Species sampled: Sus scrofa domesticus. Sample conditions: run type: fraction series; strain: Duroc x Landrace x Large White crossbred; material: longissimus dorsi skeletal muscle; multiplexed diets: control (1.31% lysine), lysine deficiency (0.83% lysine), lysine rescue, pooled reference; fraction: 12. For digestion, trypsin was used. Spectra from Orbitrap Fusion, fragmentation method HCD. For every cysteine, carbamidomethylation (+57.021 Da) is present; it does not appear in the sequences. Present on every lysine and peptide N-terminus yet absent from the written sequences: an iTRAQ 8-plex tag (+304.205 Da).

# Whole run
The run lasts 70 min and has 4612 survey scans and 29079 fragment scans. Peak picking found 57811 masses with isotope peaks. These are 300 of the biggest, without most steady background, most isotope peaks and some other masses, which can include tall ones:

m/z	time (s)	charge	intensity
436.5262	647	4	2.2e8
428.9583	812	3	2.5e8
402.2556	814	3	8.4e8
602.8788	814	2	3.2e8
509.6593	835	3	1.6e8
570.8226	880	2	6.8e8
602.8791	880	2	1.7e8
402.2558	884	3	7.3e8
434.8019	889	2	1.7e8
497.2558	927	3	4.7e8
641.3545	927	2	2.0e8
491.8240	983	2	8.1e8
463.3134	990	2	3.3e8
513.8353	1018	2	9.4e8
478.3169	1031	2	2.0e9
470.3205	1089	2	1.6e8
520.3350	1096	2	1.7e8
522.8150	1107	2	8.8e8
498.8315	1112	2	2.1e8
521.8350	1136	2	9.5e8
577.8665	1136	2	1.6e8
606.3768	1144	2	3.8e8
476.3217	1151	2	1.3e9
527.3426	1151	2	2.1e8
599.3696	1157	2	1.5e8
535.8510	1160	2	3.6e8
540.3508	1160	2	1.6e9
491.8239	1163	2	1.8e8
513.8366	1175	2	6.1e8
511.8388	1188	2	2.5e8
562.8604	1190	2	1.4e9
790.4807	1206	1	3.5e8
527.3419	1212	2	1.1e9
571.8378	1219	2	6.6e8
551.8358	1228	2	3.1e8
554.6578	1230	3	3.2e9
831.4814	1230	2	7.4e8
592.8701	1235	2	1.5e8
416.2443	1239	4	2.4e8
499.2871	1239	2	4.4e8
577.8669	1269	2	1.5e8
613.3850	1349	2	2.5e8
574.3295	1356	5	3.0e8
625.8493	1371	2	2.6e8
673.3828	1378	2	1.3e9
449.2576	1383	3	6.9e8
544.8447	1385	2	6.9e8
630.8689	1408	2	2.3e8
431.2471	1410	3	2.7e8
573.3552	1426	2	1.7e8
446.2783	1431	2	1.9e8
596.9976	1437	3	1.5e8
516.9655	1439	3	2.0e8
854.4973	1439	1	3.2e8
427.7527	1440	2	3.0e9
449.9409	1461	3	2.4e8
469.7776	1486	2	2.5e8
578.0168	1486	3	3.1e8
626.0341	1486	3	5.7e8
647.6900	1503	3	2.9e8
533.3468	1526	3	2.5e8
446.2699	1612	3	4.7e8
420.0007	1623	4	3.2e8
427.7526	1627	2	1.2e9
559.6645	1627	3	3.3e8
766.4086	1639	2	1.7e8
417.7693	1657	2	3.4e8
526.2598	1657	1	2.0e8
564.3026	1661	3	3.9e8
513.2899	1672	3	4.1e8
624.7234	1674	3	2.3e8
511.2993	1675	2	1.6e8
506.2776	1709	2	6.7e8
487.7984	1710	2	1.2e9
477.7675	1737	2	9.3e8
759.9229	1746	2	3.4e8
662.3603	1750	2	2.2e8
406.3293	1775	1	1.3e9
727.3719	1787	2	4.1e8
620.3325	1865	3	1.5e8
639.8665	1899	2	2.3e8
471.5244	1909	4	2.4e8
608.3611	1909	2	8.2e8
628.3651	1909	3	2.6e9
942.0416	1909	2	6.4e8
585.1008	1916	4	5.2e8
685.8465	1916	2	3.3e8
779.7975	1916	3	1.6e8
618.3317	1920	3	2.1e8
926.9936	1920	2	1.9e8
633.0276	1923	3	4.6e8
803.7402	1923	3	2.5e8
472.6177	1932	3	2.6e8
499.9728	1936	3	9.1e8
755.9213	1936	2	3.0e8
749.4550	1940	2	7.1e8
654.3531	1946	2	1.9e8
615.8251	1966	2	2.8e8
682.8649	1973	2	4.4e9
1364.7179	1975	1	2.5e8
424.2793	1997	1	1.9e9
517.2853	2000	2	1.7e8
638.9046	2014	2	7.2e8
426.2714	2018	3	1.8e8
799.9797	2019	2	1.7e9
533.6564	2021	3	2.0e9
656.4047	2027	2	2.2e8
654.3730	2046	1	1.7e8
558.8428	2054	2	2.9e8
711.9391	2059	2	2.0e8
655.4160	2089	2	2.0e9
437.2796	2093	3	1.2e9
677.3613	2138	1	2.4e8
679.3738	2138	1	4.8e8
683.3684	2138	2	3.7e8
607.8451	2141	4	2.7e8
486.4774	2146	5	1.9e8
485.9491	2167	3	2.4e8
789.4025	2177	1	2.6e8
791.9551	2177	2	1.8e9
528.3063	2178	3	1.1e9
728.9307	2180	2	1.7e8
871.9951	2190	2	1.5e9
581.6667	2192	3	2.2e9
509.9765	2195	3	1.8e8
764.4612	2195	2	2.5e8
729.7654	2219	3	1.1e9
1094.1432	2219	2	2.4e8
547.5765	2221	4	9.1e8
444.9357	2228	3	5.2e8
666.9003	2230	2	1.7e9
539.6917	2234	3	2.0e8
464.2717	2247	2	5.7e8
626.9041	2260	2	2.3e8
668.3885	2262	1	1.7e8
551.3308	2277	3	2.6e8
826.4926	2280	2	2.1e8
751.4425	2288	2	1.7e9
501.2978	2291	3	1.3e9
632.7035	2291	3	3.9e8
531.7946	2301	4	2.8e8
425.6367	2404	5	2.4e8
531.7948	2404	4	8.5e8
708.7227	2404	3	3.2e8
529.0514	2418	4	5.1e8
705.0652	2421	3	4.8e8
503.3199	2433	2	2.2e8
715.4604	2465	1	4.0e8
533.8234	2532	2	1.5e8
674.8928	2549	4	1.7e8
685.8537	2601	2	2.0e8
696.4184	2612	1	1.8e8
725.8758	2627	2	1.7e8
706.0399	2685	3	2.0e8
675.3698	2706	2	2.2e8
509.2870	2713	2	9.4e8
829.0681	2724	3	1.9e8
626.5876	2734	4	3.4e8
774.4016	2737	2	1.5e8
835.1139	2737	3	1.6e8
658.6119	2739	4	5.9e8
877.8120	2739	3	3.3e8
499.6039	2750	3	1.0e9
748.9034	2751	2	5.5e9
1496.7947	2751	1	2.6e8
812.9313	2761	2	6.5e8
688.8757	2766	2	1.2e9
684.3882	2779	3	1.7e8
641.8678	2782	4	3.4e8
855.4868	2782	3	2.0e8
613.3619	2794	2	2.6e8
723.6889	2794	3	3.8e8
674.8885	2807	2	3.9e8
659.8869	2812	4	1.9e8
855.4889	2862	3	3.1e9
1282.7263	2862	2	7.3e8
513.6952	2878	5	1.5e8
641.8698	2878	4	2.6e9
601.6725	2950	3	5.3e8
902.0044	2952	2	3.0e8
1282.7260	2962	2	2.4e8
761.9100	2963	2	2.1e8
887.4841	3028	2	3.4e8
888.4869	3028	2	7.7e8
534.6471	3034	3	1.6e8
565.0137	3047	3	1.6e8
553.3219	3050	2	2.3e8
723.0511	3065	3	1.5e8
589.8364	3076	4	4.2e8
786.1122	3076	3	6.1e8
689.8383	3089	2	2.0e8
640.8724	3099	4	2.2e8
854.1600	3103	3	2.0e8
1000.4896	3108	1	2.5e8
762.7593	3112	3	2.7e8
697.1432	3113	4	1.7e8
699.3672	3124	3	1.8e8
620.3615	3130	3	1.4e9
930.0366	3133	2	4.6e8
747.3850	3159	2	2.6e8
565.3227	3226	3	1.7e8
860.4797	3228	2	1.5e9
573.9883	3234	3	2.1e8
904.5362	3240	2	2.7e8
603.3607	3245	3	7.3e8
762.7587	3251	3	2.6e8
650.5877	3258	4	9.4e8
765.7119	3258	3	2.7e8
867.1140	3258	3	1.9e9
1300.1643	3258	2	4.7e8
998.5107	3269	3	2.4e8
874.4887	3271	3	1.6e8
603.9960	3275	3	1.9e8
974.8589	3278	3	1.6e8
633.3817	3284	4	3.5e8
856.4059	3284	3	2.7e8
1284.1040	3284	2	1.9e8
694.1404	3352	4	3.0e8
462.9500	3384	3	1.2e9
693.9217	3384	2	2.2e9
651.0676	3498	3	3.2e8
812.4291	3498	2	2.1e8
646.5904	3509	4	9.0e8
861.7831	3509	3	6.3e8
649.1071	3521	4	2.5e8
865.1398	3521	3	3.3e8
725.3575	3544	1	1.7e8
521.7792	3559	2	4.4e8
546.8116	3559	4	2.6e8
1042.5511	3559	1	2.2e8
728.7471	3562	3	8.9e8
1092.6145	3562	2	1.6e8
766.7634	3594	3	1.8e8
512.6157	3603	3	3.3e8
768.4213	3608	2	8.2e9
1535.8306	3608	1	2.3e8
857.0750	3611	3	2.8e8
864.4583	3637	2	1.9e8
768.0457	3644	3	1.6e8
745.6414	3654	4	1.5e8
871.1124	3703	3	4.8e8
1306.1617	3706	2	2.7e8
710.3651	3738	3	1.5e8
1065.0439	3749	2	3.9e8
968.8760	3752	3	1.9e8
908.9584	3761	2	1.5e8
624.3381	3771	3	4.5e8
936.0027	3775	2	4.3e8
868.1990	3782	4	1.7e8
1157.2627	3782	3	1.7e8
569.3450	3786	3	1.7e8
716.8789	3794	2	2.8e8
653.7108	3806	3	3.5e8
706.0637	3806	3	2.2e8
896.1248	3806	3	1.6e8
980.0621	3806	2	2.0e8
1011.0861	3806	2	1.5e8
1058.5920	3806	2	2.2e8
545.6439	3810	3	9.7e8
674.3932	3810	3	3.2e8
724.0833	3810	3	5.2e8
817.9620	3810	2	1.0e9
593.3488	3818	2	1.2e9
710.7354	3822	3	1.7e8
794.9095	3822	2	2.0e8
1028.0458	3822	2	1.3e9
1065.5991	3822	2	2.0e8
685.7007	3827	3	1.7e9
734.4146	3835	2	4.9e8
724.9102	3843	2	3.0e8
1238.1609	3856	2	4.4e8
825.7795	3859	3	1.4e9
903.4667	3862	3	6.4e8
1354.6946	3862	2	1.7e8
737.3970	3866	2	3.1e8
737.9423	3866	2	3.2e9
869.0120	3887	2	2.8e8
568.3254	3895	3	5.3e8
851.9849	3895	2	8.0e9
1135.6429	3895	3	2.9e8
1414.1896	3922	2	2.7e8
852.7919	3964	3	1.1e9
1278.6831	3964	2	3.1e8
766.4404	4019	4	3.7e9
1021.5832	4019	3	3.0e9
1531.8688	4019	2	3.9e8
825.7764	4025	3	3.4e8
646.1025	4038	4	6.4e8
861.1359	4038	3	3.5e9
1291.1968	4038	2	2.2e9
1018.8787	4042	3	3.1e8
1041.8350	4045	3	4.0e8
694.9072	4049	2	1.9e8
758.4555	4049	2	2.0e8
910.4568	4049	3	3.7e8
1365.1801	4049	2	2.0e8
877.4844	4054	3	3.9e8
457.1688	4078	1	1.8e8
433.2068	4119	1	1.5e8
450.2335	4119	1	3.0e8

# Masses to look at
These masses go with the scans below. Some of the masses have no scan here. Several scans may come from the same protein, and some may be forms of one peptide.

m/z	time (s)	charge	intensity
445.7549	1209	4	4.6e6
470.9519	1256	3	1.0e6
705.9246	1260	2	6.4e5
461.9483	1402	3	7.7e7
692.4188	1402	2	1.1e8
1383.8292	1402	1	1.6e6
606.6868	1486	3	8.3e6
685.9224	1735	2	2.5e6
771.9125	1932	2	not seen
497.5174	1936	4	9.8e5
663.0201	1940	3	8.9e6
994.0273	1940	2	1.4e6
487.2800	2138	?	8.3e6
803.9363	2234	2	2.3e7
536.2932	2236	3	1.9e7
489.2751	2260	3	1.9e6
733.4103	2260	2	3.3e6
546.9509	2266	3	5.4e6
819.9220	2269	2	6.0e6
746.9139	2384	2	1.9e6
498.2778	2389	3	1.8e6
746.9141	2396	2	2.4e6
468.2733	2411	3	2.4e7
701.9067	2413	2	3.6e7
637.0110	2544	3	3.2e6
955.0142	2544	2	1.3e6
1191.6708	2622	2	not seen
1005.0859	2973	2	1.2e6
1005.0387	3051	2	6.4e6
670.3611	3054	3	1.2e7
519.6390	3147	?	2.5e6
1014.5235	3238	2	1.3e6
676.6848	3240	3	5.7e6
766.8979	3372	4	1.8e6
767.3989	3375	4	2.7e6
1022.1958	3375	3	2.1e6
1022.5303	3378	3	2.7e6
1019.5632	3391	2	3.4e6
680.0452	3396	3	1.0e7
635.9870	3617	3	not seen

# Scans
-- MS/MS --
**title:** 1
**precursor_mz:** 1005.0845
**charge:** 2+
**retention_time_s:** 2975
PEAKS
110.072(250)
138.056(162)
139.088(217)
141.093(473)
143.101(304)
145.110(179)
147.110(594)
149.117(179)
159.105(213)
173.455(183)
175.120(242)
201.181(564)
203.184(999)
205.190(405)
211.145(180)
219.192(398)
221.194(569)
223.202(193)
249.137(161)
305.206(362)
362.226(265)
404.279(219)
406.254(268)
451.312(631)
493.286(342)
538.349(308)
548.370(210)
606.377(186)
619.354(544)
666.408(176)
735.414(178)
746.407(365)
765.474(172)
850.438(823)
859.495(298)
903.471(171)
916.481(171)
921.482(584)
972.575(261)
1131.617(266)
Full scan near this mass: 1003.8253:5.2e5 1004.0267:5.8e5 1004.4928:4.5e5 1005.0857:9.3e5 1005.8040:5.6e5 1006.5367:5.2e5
Shortlist:
1. TSIEDAPIIVQSK	0.99
Protein: Nebulin isoform 3 (A0A481BBQ7)
Fragment annotation: 451.312 is y1, 538.349 is y2, 666.408 is y3, 765.474 is y4, 406.254 is b1, 493.286 is b2, 606.377 is b3, 735.414 is b4, 850.438 is b5, 921.482 is b6, 1131.617 is b8, 903.471 is b6-H2O

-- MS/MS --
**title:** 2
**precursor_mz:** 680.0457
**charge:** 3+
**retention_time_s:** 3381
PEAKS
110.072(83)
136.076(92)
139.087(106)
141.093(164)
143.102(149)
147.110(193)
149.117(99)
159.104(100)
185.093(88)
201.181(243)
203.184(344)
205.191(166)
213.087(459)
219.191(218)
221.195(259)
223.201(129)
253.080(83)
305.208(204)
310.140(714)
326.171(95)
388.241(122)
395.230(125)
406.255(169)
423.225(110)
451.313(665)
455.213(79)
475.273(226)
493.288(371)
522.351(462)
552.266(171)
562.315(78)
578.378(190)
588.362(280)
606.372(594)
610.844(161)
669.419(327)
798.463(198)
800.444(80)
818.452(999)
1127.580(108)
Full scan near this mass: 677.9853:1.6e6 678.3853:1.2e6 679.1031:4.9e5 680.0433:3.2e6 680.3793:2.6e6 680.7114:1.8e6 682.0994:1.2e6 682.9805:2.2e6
Shortlist:
1. TSLPDPPDIEFAK	0.99
Protein: Nebulin isoform 3 (A0A481BBQ7)
Fragment annotation: 451.313 is y1, 522.351 is y2, 669.419 is y3, 798.463 is y4, 562.315 is y7++, 610.844 is y8++, 406.255 is b1, 493.288 is b2, 606.372 is b3, 818.452 is b5, 1127.580 is b8, 475.273 is b2-H2O, 588.362 is b3-H2O, 800.444 is b5-H2O, 578.378 is a3, 213.087 is internal PD, 310.140 is internal PDP, 326.171 is internal LPD, 455.213 is internal PDIE, 552.266 is internal PPDIE

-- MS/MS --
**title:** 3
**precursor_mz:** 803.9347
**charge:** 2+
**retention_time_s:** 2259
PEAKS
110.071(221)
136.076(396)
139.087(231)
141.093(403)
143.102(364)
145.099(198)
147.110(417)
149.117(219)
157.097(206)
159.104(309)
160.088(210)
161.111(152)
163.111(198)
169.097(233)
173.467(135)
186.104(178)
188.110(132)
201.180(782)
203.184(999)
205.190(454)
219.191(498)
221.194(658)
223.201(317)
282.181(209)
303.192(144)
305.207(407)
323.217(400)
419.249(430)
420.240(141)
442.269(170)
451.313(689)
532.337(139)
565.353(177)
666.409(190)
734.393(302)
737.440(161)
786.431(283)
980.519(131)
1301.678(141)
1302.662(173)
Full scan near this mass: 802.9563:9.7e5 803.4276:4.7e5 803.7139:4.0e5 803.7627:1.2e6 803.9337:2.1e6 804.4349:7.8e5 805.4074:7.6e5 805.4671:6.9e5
Shortlist:
1. NISDVCYK	0.95
Protein: Nebulin isoform 3 (A0A481BBQ7)
Fragment annotation: 451.313 is y1, 419.249 is b1, 532.337 is b2, 734.393 is b4, 136.076 is Y immonium

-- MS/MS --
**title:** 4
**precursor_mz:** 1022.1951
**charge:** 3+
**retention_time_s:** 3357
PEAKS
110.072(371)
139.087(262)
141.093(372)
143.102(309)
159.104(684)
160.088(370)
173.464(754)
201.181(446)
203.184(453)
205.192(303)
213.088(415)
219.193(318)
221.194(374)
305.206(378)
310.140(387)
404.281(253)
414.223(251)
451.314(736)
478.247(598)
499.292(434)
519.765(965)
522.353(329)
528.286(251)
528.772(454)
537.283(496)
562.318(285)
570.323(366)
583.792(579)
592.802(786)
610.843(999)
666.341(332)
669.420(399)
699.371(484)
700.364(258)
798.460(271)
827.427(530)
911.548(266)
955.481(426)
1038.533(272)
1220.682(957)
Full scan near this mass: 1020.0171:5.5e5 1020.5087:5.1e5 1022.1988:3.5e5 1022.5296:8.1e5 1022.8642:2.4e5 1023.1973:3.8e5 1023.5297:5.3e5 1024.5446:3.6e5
Against scan 2, the neutral mass is about 1026.45 Da heavier. The peaks in common include scan 2's y1, y2, y3, y4, y7++ and y8++.
Shortlist:
1. GHAEQQTQFTSLPDPPDIEFAK	0.99
Protein: Nebulin isoform 3 (A0A481BBQ7)
Fragment annotation: 451.314 is y1, 522.353 is y2, 669.420 is y3, 798.460 is y4, 911.548 is y5, 562.318 is y7++, 1220.682 is y8, 610.843 is y8++, 499.292 is b2, 570.323 is b3, 699.371 is b4, 827.427 is b5, 414.223 is b5++, 955.481 is b6, 478.247 is b6++, 528.772 is b7++, 592.802 is b8++, 666.341 is b9++, 1038.533 is b7-H2O, 519.765 is b7-H2O++, 583.792 is b8-H2O++, 213.088 is internal PD, 310.140 is internal PDP, 110.072 is H immonium

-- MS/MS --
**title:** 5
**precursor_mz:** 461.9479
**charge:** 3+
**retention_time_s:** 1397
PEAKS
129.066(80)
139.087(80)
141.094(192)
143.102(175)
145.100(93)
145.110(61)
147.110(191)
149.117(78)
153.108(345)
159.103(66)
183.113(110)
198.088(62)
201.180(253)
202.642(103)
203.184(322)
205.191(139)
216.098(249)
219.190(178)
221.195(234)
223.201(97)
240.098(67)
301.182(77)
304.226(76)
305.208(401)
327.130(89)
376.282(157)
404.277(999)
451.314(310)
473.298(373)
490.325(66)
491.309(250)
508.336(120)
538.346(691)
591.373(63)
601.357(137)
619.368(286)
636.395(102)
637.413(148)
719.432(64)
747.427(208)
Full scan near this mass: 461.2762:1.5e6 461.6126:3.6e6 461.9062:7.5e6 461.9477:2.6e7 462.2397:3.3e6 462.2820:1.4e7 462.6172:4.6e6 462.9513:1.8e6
Shortlist:
1. VSQQVSK	0.99
Protein: Nebulin isoform 3 (A0A481BBQ7)
Fragment annotation: 451.314 is y1, 538.346 is y2, 637.413 is y3, 404.277 is b1, 491.309 is b2, 619.368 is b3, 747.427 is b4, 473.298 is b2-H2O, 601.357 is b3-H2O, 376.282 is a1, 591.373 is a3, 719.432 is a4, 198.088 is internal SQ-H2O, 216.098 is internal SQ, 305.208 is cleaved tag

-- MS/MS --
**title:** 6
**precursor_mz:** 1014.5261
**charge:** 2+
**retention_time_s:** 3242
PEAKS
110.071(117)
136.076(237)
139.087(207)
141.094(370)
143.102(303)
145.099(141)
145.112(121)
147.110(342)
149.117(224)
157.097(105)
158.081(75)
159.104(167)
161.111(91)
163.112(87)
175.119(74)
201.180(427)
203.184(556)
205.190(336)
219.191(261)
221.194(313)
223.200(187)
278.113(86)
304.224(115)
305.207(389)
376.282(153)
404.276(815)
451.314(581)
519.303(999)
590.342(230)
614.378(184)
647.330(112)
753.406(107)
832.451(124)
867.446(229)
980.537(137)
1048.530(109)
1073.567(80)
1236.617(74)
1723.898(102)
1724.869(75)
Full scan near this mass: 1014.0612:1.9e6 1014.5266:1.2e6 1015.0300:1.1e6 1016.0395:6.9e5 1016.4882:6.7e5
Shortlist:
1. VN(deam)AYNISESMYK	0.99
Protein: Nebulin isoform 3 (A0A481BBQ7)
Fragment annotation: 451.314 is y1, 614.378 is y2, 832.451 is y4, 1048.530 is y6, 404.276 is b1, 519.303 is b2, 590.342 is b3, 753.406 is b4, 867.446 is b5, 980.537 is b6, 376.282 is a1, 278.113 is internal YN, 136.076 is Y immonium

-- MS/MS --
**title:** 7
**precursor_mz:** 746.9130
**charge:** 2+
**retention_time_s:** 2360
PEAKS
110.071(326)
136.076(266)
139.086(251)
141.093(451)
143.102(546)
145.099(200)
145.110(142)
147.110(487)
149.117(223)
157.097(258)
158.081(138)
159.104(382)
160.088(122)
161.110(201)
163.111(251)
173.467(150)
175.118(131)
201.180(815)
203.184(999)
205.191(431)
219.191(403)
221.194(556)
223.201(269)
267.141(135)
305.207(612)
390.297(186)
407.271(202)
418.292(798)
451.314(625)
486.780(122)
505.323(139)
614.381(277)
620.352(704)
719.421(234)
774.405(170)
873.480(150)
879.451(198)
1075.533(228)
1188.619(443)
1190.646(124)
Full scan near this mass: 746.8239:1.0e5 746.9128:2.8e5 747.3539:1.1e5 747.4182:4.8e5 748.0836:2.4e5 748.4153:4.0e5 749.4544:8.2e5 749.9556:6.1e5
Compared with scan 3, the neutral mass is about 114.04 Da lighter. Recurring here: that scan's y1. Shifted by that mass: that scan's b2 to 418.292 (b1 here), b4 to 620.352 (b3 here).
Shortlist:
1. ISDVCYK	0.99
Protein: Nebulin isoform 3 (A0A481BBQ7)
Fragment annotation: 451.314 is y1, 614.381 is y2, 774.405 is y3, 873.480 is y4, 1075.533 is y6, 418.292 is b1, 505.323 is b2, 620.352 is b3, 719.421 is b4, 879.451 is b5, 390.297 is a1, 136.076 is Y immonium

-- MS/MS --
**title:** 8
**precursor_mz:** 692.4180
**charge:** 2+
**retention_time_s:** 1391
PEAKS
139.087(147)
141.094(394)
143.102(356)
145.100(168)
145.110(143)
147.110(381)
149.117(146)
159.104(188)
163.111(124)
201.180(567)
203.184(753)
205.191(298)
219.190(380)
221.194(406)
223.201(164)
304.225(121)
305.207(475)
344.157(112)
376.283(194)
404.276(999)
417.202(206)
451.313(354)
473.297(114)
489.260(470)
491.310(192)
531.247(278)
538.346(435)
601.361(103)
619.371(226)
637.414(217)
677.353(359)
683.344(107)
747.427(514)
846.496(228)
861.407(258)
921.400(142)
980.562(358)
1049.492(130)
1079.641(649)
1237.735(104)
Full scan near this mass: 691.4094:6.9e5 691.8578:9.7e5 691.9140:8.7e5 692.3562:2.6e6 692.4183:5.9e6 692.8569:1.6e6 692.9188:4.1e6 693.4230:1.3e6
The same neutral mass as scan 5, at another charge and at about the same time. Shared peaks include scan 5's b1, b2, b3, b4, y1, y2 and y3.
Shortlist:
1. VSQQVSK	0.99
Protein: Nebulin isoform 3 (A0A481BBQ7)
Fragment annotation: 451.313 is y1, 538.346 is y2, 637.414 is y3, 980.562 is y6, 404.276 is b1, 491.310 is b2, 619.371 is b3, 747.427 is b4, 846.496 is b5, 473.297 is b2-H2O, 601.361 is b3-H2O, 376.283 is a1, 344.157 is internal SQQ

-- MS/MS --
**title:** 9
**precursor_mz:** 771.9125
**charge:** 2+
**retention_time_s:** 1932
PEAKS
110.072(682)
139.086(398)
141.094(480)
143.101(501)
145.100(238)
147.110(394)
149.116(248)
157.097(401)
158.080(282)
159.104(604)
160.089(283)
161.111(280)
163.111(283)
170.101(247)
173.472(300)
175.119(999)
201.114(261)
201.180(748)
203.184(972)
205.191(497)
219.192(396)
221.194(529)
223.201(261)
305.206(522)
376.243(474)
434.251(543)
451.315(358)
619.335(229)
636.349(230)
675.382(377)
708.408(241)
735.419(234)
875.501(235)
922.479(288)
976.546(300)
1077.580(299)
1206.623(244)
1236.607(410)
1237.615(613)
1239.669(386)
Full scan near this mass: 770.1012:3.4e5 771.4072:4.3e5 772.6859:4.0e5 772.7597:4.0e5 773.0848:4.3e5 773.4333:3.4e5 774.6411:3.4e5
Shortlist:
1. AQDVASNVNYR at M+2	0.30
Protein: Nebulin isoform 3 (A0A481BBQ7), if the peptide is right
Fragment annotation: 175.119 is y1, 922.479 is y8, 376.243 is b1, 619.335 is b3

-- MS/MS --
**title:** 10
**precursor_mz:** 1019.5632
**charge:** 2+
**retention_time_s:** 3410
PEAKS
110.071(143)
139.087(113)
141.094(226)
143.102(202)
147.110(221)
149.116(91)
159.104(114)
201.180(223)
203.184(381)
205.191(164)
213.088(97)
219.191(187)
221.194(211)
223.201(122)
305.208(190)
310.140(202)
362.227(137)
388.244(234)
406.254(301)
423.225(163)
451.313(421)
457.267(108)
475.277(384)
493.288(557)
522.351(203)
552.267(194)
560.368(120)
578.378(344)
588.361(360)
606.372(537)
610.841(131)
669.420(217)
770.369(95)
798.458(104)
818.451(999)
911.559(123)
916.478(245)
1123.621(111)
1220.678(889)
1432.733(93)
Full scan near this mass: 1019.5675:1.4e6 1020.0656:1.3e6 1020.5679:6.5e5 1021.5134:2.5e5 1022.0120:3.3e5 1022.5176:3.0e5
Same neutral mass as scan 2, at another charge and at about the same time. Shared peaks include that scan's b2, b3, b5, y1, y2, y3, y4 and y8++.
Shortlist:
1. TSLPDPPDIEFAK	0.99
Protein: Nebulin isoform 3 (A0A481BBQ7)
Fragment annotation: 451.313 is y1, 522.351 is y2, 669.420 is y3, 798.458 is y4, 1123.621 is y7, 1220.678 is y8, 610.841 is y8++, 406.254 is b1, 493.288 is b2, 606.372 is b3, 818.451 is b5, 475.277 is b2-H2O, 588.361 is b3-H2O, 578.378 is a3, 310.140 is internal PDP, 305.208 is cleaved tag

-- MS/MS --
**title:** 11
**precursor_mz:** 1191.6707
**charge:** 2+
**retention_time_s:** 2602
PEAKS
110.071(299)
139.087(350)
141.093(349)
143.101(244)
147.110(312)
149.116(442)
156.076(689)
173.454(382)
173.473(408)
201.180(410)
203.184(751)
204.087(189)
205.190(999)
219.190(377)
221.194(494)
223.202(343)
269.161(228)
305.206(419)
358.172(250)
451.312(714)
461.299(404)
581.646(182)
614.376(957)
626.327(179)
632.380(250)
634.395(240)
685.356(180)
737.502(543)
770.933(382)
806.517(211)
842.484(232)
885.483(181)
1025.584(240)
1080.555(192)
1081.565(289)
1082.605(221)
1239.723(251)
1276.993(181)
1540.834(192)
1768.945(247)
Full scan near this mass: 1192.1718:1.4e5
Shortlist:
1. KCQTLVSDIDYK	0.99
Protein: a variant or close relative of Nebulin isoform 3 (A0A481BBQ7)
Fragment annotation: 451.312 is y1, 614.376 is y2, 842.484 is y4, 737.502 is b1, 1025.584 is b3, 1239.723 is b5, 1540.834 is b8, 770.933 is b8++, 1768.945 is b10, 305.206 is cleaved tag

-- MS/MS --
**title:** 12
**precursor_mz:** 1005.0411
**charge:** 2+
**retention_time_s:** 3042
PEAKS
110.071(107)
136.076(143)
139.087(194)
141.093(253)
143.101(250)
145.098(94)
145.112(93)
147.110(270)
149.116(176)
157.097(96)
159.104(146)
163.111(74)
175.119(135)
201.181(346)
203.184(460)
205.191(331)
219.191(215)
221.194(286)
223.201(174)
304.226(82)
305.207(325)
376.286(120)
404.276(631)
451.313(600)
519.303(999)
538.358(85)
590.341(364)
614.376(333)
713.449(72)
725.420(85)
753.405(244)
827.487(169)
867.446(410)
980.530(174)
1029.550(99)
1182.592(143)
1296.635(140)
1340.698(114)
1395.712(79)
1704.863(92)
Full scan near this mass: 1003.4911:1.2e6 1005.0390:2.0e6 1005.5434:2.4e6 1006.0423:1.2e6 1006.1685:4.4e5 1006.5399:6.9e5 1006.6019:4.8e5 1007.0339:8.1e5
Shortlist:
1. VN(deam)AYNLSDNVYK	0.99
Protein: Nebulin isoform 3 (A0A481BBQ7)
Fragment annotation: 451.313 is y1, 614.376 is y2, 713.449 is y3, 827.487 is y4, 1029.550 is y6, 404.276 is b1, 519.303 is b2, 590.341 is b3, 753.405 is b4, 867.446 is b5, 980.530 is b6, 1182.592 is b8, 1296.635 is b9, 1395.712 is b10, 376.286 is a1, 136.076 is Y immonium

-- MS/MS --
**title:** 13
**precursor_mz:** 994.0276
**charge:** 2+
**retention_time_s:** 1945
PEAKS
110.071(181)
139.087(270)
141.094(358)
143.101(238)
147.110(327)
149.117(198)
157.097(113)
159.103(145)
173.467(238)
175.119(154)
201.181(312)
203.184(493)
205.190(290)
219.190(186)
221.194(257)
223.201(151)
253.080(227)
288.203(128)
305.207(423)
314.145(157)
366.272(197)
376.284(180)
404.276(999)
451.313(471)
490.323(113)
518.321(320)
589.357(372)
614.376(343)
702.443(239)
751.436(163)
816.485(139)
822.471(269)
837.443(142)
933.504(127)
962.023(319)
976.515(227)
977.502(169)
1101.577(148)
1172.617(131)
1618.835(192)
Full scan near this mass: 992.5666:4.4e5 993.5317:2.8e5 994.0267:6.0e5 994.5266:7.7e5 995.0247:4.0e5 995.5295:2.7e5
Shortlist:
1. VNAINM(ox)SDAHYK	0.99
Protein: Nebulin isoform 3 (A0A481BBQ7)
Fragment annotation: 451.313 is y1, 614.376 is y2, 751.436 is y3, 822.471 is y4, 404.276 is b1, 518.321 is b2, 589.357 is b3, 702.443 is b4, 816.485 is b5, 1101.577 is b8-CH4SO, 1172.617 is b9-CH4SO, 376.284 is a1, 490.323 is a2, 962.023 is prec-CH4SO++, 110.071 is H immonium

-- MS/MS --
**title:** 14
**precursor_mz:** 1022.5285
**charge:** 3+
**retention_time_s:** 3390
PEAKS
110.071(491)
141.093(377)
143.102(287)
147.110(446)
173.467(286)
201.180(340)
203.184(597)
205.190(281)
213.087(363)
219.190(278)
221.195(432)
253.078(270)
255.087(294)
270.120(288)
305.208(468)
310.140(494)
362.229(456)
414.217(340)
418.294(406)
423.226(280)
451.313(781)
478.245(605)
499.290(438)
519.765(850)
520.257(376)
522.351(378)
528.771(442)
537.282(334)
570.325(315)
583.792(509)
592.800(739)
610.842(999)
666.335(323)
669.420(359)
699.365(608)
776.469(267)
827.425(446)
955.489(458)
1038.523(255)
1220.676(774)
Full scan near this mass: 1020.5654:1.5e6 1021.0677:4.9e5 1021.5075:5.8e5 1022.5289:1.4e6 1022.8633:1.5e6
Shortlist:
1. GHAEQQTQFTSLPDPPDIEFAK at M+1	0.99
Protein: Nebulin isoform 3 (A0A481BBQ7)
Fragment annotation: 451.313 is y1, 522.351 is y2, 669.420 is y3, 1220.676 is y8, 610.842 is y8++, 362.229 is b1, 499.290 is b2, 570.325 is b3, 699.365 is b4, 827.425 is b5, 414.217 is b5++, 955.489 is b6, 478.245 is b6++, 528.771 is b7++, 592.800 is b8++, 666.335 is b9++, 1038.523 is b7-H2O, 519.765 is b7-H2O++, 520.257 is b7-NH3++, 583.792 is b8-H2O++, 213.087 is internal PD, 310.140 is internal PDP, 110.071 is H immonium

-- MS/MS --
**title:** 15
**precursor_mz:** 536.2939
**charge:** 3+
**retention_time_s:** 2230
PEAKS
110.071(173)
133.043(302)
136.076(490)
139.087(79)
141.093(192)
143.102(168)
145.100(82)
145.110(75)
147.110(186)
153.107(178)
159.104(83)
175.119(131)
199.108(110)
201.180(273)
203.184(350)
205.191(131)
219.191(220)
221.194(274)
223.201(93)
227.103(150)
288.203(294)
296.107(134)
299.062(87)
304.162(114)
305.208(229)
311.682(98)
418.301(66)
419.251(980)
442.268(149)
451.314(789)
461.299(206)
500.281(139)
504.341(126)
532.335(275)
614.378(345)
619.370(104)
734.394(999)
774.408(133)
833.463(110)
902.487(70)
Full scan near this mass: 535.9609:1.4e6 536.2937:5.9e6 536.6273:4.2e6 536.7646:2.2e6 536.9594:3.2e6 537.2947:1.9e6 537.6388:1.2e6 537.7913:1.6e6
Same neutral mass as scan 3, in a different charge state and at about the same time. The peaks in common include scan 3's b1, b2, b4 and y1.
Shortlist:
1. NISDVCYK	0.99
Protein: Nebulin isoform 3 (A0A481BBQ7)
Fragment annotation: 451.314 is y1, 614.378 is y2, 774.408 is y3, 419.251 is b1, 532.335 is b2, 619.370 is b3, 734.394 is b4, 833.463 is b5, 504.341 is a2, 133.043 is C(cam) immonium, 136.076 is Y immonium

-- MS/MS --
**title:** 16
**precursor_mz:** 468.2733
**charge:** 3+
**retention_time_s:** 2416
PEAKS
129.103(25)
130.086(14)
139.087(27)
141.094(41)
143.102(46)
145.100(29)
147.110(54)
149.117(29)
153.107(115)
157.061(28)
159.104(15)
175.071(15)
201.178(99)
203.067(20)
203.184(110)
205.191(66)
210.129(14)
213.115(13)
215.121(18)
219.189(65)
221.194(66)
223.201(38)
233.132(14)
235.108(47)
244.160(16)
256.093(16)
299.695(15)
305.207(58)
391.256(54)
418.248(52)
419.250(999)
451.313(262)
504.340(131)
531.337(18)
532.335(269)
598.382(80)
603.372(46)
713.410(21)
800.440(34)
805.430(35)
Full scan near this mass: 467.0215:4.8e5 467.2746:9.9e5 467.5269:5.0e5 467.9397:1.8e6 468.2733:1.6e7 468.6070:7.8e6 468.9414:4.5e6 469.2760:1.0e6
Shortlist:
1. NIASDFK	0.99
Protein: Nebulin isoform 3 (A0A481BBQ7)
Fragment annotation: 451.313 is y1, 598.382 is y2, 299.695 is y2++, 713.410 is y3, 800.440 is y4, 419.250 is b1, 532.335 is b2, 603.372 is b3, 805.430 is b5, 391.256 is a1, 504.340 is a2, 175.071 is internal SD-CO, 203.067 is internal SD

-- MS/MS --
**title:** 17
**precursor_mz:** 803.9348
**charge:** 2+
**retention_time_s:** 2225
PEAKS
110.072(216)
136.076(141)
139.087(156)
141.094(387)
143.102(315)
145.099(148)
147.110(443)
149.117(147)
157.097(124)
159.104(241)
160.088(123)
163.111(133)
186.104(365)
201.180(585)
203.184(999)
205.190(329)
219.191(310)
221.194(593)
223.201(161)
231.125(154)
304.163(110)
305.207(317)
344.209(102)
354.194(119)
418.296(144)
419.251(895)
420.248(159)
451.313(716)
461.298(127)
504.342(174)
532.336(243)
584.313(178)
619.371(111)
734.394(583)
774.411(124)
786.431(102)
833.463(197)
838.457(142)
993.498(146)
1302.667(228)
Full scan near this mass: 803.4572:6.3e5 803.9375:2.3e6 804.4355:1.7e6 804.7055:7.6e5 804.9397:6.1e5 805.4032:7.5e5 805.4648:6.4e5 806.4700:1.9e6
The same precursor as scan 3. Recurring here: scan 3's b1, b2, b4 and y1.
Shortlist:
1. NISDVCYK	0.99
Protein: Nebulin isoform 3 (A0A481BBQ7)
Fragment annotation: 451.313 is y1, 774.411 is y3, 419.251 is b1, 532.336 is b2, 619.371 is b3, 734.394 is b4, 833.463 is b5, 993.498 is b6, 504.342 is a2, 136.076 is Y immonium

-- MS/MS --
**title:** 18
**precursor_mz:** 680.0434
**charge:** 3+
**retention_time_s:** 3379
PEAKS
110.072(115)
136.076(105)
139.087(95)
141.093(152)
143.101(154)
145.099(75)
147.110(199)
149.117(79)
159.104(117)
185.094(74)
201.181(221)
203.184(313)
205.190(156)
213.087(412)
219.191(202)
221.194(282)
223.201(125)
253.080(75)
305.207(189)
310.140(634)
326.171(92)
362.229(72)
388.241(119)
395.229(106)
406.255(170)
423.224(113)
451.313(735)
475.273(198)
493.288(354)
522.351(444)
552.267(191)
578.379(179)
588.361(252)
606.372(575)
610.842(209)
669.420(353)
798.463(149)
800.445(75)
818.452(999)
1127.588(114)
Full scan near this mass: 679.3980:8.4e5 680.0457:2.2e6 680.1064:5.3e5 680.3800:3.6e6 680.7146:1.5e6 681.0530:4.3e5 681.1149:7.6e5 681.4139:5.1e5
Same neutral mass as scan 10, in a different charge state. The peaks in common include scan 10's b2, b3, b5, y1, y2, y3, y4 and y8++.
Shortlist:
1. TSLPDPPDIEFAK	0.99
Protein: Nebulin isoform 3 (A0A481BBQ7)
Fragment annotation: 451.313 is y1, 522.351 is y2, 669.420 is y3, 798.463 is y4, 610.842 is y8++, 406.255 is b1, 493.288 is b2, 606.372 is b3, 818.452 is b5, 1127.588 is b8, 475.273 is b2-H2O, 588.361 is b3-H2O, 800.445 is b5-H2O, 578.379 is a3, 213.087 is internal PD, 310.140 is internal PDP, 326.171 is internal LPD, 423.224 is internal LPDP

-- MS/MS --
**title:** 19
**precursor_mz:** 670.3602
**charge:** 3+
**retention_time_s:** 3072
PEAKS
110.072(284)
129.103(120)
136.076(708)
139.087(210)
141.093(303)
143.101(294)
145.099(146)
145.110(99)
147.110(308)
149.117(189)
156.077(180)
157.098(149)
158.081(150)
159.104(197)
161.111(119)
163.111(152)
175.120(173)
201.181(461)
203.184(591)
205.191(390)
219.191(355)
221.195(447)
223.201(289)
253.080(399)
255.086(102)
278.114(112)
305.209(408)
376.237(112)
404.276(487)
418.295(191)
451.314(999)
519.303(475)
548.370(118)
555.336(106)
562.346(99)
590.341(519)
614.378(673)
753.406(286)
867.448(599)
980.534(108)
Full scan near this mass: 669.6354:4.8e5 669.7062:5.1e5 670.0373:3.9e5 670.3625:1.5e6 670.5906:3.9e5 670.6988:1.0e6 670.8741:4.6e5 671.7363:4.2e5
Same neutral mass as scan 12, in a different charge state. The peaks in common include that scan's b1, b2, b3, b4, b5, b6, y1 and y2.
Shortlist:
1. VN(deam)AYNLSDNVYK	0.99
Protein: Nebulin isoform 3 (A0A481BBQ7)
Fragment annotation: 451.314 is y1, 614.378 is y2, 404.276 is b1, 519.303 is b2, 590.341 is b3, 753.406 is b4, 867.448 is b5, 980.534 is b6, 562.346 is a3, 278.114 is internal YN, 136.076 is Y immonium, 305.209 is cleaved tag

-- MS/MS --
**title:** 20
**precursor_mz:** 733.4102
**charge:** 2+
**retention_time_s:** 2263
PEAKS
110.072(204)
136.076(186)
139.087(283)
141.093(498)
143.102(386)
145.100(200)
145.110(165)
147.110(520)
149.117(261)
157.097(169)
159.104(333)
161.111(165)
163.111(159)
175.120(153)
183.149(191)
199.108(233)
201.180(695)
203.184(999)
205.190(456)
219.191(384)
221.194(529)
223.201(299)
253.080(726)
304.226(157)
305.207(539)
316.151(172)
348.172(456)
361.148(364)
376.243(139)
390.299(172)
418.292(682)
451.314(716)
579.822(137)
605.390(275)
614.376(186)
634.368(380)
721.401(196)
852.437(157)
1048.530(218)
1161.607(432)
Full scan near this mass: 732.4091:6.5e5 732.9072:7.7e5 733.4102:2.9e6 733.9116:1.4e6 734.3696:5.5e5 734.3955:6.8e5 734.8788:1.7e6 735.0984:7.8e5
Against scan 6, this peptide measures about 562.23 Da lighter. Recurring here: scan 6's y1, y2 and y6.
Shortlist:
1. ISESMYK	0.95
Protein: Nebulin isoform 3 (A0A481BBQ7)
Fragment annotation: 451.314 is y1, 614.376 is y2, 1048.530 is y6, 418.292 is b1, 634.368 is b3, 721.401 is b4, 852.437 is b5, 390.299 is a1, 136.076 is Y immonium

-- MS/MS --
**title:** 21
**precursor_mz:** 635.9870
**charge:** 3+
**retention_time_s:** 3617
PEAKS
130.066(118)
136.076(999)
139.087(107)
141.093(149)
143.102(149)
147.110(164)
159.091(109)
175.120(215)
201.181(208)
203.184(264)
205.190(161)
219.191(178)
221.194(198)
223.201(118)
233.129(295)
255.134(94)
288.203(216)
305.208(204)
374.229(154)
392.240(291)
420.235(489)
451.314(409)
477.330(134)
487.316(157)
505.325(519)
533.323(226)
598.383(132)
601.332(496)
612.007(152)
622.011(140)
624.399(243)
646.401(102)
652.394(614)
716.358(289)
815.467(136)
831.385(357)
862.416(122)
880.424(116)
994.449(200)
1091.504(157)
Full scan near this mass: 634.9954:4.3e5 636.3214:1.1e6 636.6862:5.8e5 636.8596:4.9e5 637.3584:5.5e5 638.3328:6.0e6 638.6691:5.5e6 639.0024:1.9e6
Shortlist:
1. SLFYPYN(deam)DSPELR	0.99
Protein: Nebulin isoform 3 (A0A481BBQ7)
Fragment annotation: 175.120 is y1, 288.203 is y2, 601.332 is y5, 716.358 is y6, 831.385 is y7, 994.449 is y8, 1091.504 is y9, 392.240 is b1, 505.325 is b2, 652.394 is b3, 815.467 is b4, 487.316 is b2-H2O, 477.330 is a2, 624.399 is a3, 136.076 is Y immonium

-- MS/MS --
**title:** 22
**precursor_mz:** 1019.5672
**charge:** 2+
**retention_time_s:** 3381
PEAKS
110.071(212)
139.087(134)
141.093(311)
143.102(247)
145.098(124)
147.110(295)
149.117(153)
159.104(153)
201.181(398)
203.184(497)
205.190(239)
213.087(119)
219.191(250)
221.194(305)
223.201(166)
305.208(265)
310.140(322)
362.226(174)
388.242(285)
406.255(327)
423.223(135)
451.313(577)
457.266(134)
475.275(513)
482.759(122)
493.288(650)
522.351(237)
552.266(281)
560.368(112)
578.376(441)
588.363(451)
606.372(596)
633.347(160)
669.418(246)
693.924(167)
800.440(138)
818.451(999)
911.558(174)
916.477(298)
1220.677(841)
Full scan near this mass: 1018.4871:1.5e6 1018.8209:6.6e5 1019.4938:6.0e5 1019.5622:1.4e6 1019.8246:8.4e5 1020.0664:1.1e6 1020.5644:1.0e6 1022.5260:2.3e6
Same neutral mass as scan 2, at another charge and at about the same time. The peaks in common include scan 2's b1, b2, b3, b5, y1, y2 and y3.
Shortlist:
1. TSLPDPPDIEFAK	0.99
Protein: Nebulin isoform 3 (A0A481BBQ7)
Fragment annotation: 451.313 is y1, 522.351 is y2, 669.418 is y3, 1220.677 is y8, 406.255 is b1, 493.288 is b2, 606.372 is b3, 818.451 is b5, 475.275 is b2-H2O, 588.363 is b3-H2O, 800.440 is b5-H2O, 578.376 is a3, 213.087 is internal PD, 310.140 is internal PDP, 423.223 is internal LPDP, 552.266 is internal PPDIE, 305.208 is cleaved tag

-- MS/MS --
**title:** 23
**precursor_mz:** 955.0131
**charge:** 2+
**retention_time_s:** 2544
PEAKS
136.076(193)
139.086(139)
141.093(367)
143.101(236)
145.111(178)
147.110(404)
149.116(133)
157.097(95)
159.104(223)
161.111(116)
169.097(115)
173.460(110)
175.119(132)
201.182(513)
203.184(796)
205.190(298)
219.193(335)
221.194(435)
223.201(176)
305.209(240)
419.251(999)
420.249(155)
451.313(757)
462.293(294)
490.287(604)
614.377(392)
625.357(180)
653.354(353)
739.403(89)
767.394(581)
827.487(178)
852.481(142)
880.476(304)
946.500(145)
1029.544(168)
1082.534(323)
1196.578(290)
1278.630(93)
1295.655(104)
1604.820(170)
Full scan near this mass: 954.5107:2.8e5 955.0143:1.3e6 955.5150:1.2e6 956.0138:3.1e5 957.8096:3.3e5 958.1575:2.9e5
Against scan 19, this peptide measures about 100.05 Da lighter. Recurring here: scan 19's y1 and y2. Moved by the same mass: scan 19's b2 to 419.251 (b1 here), b3 to 490.287 (b2 here), b4 to 653.354 (b3 here), b5 to 767.394 (b4 here), b6 to 880.476 (b5 here).
Shortlist:
1. NAYNLSDNVYK	0.99
Protein: Nebulin isoform 3 (A0A481BBQ7)
Fragment annotation: 451.313 is y1, 614.377 is y2, 827.487 is y4, 1029.544 is y6, 419.251 is b1, 490.287 is b2, 653.354 is b3, 767.394 is b4, 880.476 is b5, 1082.534 is b7, 1196.578 is b8, 1295.655 is b9, 462.293 is a2, 625.357 is a3, 739.403 is a4, 852.481 is a5, 946.500 is prec-NH3++, 136.076 is Y immonium, 305.209 is cleaved tag

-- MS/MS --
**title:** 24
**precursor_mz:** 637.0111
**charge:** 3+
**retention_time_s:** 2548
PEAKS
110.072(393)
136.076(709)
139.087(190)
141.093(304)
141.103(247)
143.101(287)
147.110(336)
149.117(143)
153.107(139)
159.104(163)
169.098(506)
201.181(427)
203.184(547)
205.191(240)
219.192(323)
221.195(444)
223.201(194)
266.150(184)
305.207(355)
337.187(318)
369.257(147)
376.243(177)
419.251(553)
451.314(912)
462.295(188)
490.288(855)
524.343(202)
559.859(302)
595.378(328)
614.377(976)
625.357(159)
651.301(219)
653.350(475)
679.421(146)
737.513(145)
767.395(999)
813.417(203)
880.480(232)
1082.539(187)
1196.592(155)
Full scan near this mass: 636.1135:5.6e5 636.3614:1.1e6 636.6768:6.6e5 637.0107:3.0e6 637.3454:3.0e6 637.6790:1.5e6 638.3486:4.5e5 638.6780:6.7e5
The same neutral mass as scan 23, at another charge and at about the same time. Shared peaks include that scan's b2, b3, b4, b5, b7, b8, y1 and y2.
Shortlist:
1. NAYNLSDNVYK	0.99
Protein: Nebulin isoform 3 (A0A481BBQ7)
Fragment annotation: 451.314 is y1, 614.377 is y2, 419.251 is b1, 490.288 is b2, 653.350 is b3, 767.395 is b4, 880.480 is b5, 1082.539 is b7, 1196.592 is b8, 462.295 is a2, 625.357 is a3, 136.076 is Y immonium

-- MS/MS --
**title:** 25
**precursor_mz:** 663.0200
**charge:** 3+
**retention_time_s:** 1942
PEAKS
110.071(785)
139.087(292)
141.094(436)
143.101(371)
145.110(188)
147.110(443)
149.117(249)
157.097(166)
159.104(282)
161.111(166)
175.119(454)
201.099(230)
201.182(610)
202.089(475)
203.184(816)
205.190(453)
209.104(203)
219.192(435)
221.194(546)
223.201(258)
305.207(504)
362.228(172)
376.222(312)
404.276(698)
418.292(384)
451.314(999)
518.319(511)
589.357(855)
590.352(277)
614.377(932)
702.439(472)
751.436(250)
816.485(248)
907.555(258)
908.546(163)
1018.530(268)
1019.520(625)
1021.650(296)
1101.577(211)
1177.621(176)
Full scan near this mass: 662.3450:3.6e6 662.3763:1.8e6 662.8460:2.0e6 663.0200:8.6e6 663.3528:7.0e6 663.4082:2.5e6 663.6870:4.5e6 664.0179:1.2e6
The same neutral mass as scan 13, at another charge and at about the same time. Shared peaks include scan 13's b1, b2, b3, b4, b5, y1, y2 and y3.
Shortlist:
1. VNAINM(ox)SDAHYK	0.99
Protein: Nebulin isoform 3 (A0A481BBQ7)
Fragment annotation: 451.314 is y1, 614.377 is y2, 751.436 is y3, 376.222 is y3++, 404.276 is b1, 518.319 is b2, 589.357 is b3, 702.439 is b4, 816.485 is b5, 1101.577 is b8-CH4SO, 110.071 is H immonium

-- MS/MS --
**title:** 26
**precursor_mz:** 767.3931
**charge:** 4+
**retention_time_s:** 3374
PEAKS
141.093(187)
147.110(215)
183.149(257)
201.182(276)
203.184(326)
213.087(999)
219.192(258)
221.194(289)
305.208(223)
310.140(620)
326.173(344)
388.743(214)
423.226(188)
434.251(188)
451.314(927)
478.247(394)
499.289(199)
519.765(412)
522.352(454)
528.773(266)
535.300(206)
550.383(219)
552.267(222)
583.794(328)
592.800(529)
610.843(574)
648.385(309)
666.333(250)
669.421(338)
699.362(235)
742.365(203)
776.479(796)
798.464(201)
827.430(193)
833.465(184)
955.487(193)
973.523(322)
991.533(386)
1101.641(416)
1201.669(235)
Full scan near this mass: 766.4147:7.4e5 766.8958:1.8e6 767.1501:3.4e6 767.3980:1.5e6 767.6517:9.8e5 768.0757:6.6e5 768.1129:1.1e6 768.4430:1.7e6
Shortlist:
1. GHAEQQTQFTSLPDPPDIEFAK at M+2	0.90
Protein: Nebulin isoform 3 (A0A481BBQ7)
Fragment annotation: 451.314 is y1, 522.352 is y2, 669.421 is y3, 798.464 is y4, 610.843 is y8++, 499.289 is b2, 827.430 is b5, 955.487 is b6, 478.247 is b6++, 528.773 is b7++, 592.800 is b8++, 666.333 is b9++, 519.765 is b7-H2O++, 583.794 is b8-H2O++, 213.087 is internal PD, 310.140 is internal PDP, 326.173 is internal LPD, 552.267 is internal PPDIE

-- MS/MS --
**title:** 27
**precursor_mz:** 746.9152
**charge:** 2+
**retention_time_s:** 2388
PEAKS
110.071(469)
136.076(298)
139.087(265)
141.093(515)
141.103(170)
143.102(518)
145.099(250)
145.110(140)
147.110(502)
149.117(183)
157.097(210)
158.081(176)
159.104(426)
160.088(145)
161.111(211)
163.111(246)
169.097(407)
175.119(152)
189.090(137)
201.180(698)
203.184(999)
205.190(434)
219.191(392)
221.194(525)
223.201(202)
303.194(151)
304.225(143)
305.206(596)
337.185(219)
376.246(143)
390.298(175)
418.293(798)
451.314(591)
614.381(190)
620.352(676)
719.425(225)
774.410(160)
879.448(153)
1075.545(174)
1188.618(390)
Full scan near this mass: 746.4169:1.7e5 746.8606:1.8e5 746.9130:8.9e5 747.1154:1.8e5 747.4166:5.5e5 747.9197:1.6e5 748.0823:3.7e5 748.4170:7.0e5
The same precursor as scan 7 and at about the same time. Shared peaks include scan 7's b1, b3, b4, b5, y1, y2, y3 and y6.
Shortlist:
1. ISDVCYK	0.95
Protein: Nebulin isoform 3 (A0A481BBQ7)
Fragment annotation: 451.314 is y1, 614.381 is y2, 774.410 is y3, 1075.545 is y6, 418.293 is b1, 620.352 is b3, 719.425 is b4, 879.448 is b5, 390.298 is a1, 136.076 is Y immonium

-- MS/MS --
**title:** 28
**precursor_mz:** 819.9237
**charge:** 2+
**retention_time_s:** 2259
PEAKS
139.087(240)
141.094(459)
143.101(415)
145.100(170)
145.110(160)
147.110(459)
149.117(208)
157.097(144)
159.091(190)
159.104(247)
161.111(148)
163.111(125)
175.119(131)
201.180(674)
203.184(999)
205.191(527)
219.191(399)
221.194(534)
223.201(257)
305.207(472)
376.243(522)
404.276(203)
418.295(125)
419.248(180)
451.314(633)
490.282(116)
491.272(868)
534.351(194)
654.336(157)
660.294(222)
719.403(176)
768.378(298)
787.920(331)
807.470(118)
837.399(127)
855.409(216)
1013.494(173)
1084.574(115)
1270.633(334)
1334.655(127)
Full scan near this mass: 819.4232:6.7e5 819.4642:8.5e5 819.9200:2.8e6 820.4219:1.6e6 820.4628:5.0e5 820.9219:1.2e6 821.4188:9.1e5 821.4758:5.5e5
Shortlist:
1. ADYNSWM(ox)K	0.99
Protein: Nebulin isoform 3 (A0A481BBQ7)
Fragment annotation: 451.314 is y1, 376.243 is b1, 491.272 is b2, 654.336 is b3, 768.378 is b4, 855.409 is b5, 534.351 is y2-CH4SO, 837.399 is b5-H2O, 787.920 is prec-CH4SO++, 159.091 is W immonium, 305.207 is cleaved tag

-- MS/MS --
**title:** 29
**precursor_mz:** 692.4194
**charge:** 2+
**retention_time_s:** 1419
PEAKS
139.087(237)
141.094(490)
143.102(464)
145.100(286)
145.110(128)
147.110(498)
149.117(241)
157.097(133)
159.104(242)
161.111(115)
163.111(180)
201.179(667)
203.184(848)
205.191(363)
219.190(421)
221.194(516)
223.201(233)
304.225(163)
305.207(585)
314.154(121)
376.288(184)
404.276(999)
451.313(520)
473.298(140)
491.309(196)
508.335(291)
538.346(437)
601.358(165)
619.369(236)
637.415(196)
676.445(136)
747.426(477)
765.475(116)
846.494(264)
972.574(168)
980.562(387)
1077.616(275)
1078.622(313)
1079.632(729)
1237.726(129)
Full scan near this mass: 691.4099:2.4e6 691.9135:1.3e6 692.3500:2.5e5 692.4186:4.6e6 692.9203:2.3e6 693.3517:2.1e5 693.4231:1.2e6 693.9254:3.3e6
The same neutral mass as scan 5, at another charge and at about the same time. Recurring here: that scan's b1, b2, b3, b4, y1, y2 and y3.
Shortlist:
1. VSQQVSK	0.99
Protein: Nebulin isoform 3 (A0A481BBQ7)
Fragment annotation: 451.313 is y1, 538.346 is y2, 637.415 is y3, 765.475 is y4, 980.562 is y6, 404.276 is b1, 491.309 is b2, 619.369 is b3, 747.426 is b4, 846.494 is b5, 473.298 is b2-H2O, 601.358 is b3-H2O, 376.288 is a1

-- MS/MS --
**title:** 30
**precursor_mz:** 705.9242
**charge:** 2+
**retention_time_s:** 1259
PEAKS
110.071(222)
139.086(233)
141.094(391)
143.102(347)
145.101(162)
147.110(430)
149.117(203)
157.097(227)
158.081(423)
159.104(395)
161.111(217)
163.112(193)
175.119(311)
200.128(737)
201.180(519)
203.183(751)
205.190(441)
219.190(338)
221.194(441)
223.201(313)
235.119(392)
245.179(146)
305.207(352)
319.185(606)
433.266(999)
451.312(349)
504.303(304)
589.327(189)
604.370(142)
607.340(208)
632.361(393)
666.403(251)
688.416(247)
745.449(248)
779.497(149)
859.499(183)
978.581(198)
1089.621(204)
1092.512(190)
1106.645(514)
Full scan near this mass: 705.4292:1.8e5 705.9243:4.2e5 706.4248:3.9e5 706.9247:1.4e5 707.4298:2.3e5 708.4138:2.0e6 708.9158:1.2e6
Shortlist:
1. QAQLNTK	0.99
Protein: Nebulin isoform 3 (A0A481BBQ7)
Fragment annotation: 451.312 is y1, 666.403 is y3, 779.497 is y4, 978.581 is y6, 433.266 is b1, 504.303 is b2, 632.361 is b3, 745.449 is b4, 859.499 is b5, 604.370 is a3

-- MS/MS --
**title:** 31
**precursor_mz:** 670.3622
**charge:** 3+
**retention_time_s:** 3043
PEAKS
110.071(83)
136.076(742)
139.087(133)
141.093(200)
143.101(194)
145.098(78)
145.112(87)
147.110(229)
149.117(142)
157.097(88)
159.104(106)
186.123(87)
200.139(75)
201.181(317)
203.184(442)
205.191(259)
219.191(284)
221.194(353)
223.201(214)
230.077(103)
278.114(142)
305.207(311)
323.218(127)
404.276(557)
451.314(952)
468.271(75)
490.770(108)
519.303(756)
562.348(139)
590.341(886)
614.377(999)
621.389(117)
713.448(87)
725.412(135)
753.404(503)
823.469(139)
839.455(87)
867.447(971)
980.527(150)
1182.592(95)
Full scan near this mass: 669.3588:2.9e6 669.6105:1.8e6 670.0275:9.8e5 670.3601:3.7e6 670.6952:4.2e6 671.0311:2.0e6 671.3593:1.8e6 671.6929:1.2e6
The same neutral mass as scan 12, at another charge and at about the same time. Recurring here: that scan's b3, b4, b5, b6, b8, y1, y2 and y3.
Shortlist:
1. VN(deam)AYNLSDNVYK	0.99
Protein: Nebulin isoform 3 (A0A481BBQ7)
Fragment annotation: 451.314 is y1, 614.377 is y2, 713.448 is y3, 404.276 is b1, 519.303 is b2, 590.341 is b3, 753.404 is b4, 867.447 is b5, 980.527 is b6, 1182.592 is b8, 562.348 is a3, 725.412 is a4, 839.455 is a5, 230.077 is internal DN, 278.114 is internal YN, 136.076 is Y immonium

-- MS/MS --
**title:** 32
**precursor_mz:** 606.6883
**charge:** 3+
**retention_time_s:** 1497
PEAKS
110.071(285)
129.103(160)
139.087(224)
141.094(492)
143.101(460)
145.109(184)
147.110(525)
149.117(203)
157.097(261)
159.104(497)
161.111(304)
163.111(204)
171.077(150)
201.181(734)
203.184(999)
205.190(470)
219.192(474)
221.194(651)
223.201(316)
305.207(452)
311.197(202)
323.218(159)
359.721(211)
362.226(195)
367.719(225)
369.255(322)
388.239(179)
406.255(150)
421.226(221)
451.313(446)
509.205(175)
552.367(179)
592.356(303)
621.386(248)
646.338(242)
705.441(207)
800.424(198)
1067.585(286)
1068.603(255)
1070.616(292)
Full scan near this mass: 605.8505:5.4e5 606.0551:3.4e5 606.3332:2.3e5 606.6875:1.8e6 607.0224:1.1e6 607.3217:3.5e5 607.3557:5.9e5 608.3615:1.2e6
Shortlist:
1. KNWNDTK	0.90
Protein: a variant or close relative of Nebulin isoform 3 (A0A481BBQ7)
Fragment annotation: 451.313 is y1, 552.367 is y2, 369.255 is b1++

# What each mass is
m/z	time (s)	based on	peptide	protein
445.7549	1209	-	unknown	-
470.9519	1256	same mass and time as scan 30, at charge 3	QAQLNTK	Nebulin isoform 3 (A0A481BBQ7)
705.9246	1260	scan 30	QAQLNTK	Nebulin isoform 3 (A0A481BBQ7)
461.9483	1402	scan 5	VSQQVSK	Nebulin isoform 3 (A0A481BBQ7)
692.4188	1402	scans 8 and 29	VSQQVSK	Nebulin isoform 3 (A0A481BBQ7)
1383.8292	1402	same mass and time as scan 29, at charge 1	VSQQVSK	Nebulin isoform 3 (A0A481BBQ7)
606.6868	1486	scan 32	KNWNDTK	a variant or close relative of Nebulin isoform 3 (A0A481BBQ7)
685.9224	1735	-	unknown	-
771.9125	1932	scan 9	AQDVASNVNYR at M+2 (only a guess)	Nebulin isoform 3 (A0A481BBQ7), if the peptide is right
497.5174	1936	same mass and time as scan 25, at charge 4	VNAINM(ox)SDAHYK	Nebulin isoform 3 (A0A481BBQ7)
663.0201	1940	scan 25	VNAINM(ox)SDAHYK	Nebulin isoform 3 (A0A481BBQ7)
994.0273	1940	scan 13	VNAINM(ox)SDAHYK	Nebulin isoform 3 (A0A481BBQ7)
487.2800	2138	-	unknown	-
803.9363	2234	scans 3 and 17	NISDVCYK	Nebulin isoform 3 (A0A481BBQ7)
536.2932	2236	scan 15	NISDVCYK	Nebulin isoform 3 (A0A481BBQ7)
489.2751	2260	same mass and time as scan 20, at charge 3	ISESMYK	Nebulin isoform 3 (A0A481BBQ7)
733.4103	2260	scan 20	ISESMYK	Nebulin isoform 3 (A0A481BBQ7)
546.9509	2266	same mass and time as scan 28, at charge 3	ADYNSWM(ox)K	Nebulin isoform 3 (A0A481BBQ7)
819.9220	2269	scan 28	ADYNSWM(ox)K	Nebulin isoform 3 (A0A481BBQ7)
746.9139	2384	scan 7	ISDVCYK	Nebulin isoform 3 (A0A481BBQ7)
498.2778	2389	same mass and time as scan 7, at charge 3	ISDVCYK	Nebulin isoform 3 (A0A481BBQ7)
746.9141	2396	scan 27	ISDVCYK	Nebulin isoform 3 (A0A481BBQ7)
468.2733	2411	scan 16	NIASDFK	Nebulin isoform 3 (A0A481BBQ7)
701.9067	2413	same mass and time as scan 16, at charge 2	NIASDFK	Nebulin isoform 3 (A0A481BBQ7)
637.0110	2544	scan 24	NAYNLSDNVYK	Nebulin isoform 3 (A0A481BBQ7)
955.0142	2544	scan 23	NAYNLSDNVYK	Nebulin isoform 3 (A0A481BBQ7)
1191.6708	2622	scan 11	KCQTLVSDIDYK	a variant or close relative of Nebulin isoform 3 (A0A481BBQ7)
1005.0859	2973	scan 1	TSIEDAPIIVQSK	Nebulin isoform 3 (A0A481BBQ7)
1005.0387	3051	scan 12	VN(deam)AYNLSDNVYK	Nebulin isoform 3 (A0A481BBQ7)
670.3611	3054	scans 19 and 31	VN(deam)AYNLSDNVYK	Nebulin isoform 3 (A0A481BBQ7)
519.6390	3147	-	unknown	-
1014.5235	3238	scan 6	VN(deam)AYNISESMYK	Nebulin isoform 3 (A0A481BBQ7)
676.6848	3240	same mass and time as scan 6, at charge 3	VN(deam)AYNISESMYK	Nebulin isoform 3 (A0A481BBQ7)
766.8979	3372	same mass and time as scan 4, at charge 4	GHAEQQTQFTSLPDPPDIEFAK	Nebulin isoform 3 (A0A481BBQ7)
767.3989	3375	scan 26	GHAEQQTQFTSLPDPPDIEFAK at M+2	Nebulin isoform 3 (A0A481BBQ7)
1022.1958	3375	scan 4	GHAEQQTQFTSLPDPPDIEFAK	Nebulin isoform 3 (A0A481BBQ7)
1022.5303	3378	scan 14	GHAEQQTQFTSLPDPPDIEFAK at M+1	Nebulin isoform 3 (A0A481BBQ7)
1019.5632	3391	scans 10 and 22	TSLPDPPDIEFAK	Nebulin isoform 3 (A0A481BBQ7)
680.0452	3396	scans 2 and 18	TSLPDPPDIEFAK	Nebulin isoform 3 (A0A481BBQ7)
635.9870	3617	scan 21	SLFYPYN(deam)DSPELR	Nebulin isoform 3 (A0A481BBQ7)

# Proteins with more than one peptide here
- Scans 1, 2, 3, 4, 5, 6, 7, 8, 10, 11, 12, 13, 14, 15, 16, 17, 18, 19, 20, 21, 22, 23, 24, 25, 26, 27, 28, 29, 30, 31 and 32: 17 peptides of Nebulin isoform 3 (A0A481BBQ7) or of its close relatives. Scan 9 may belong here too.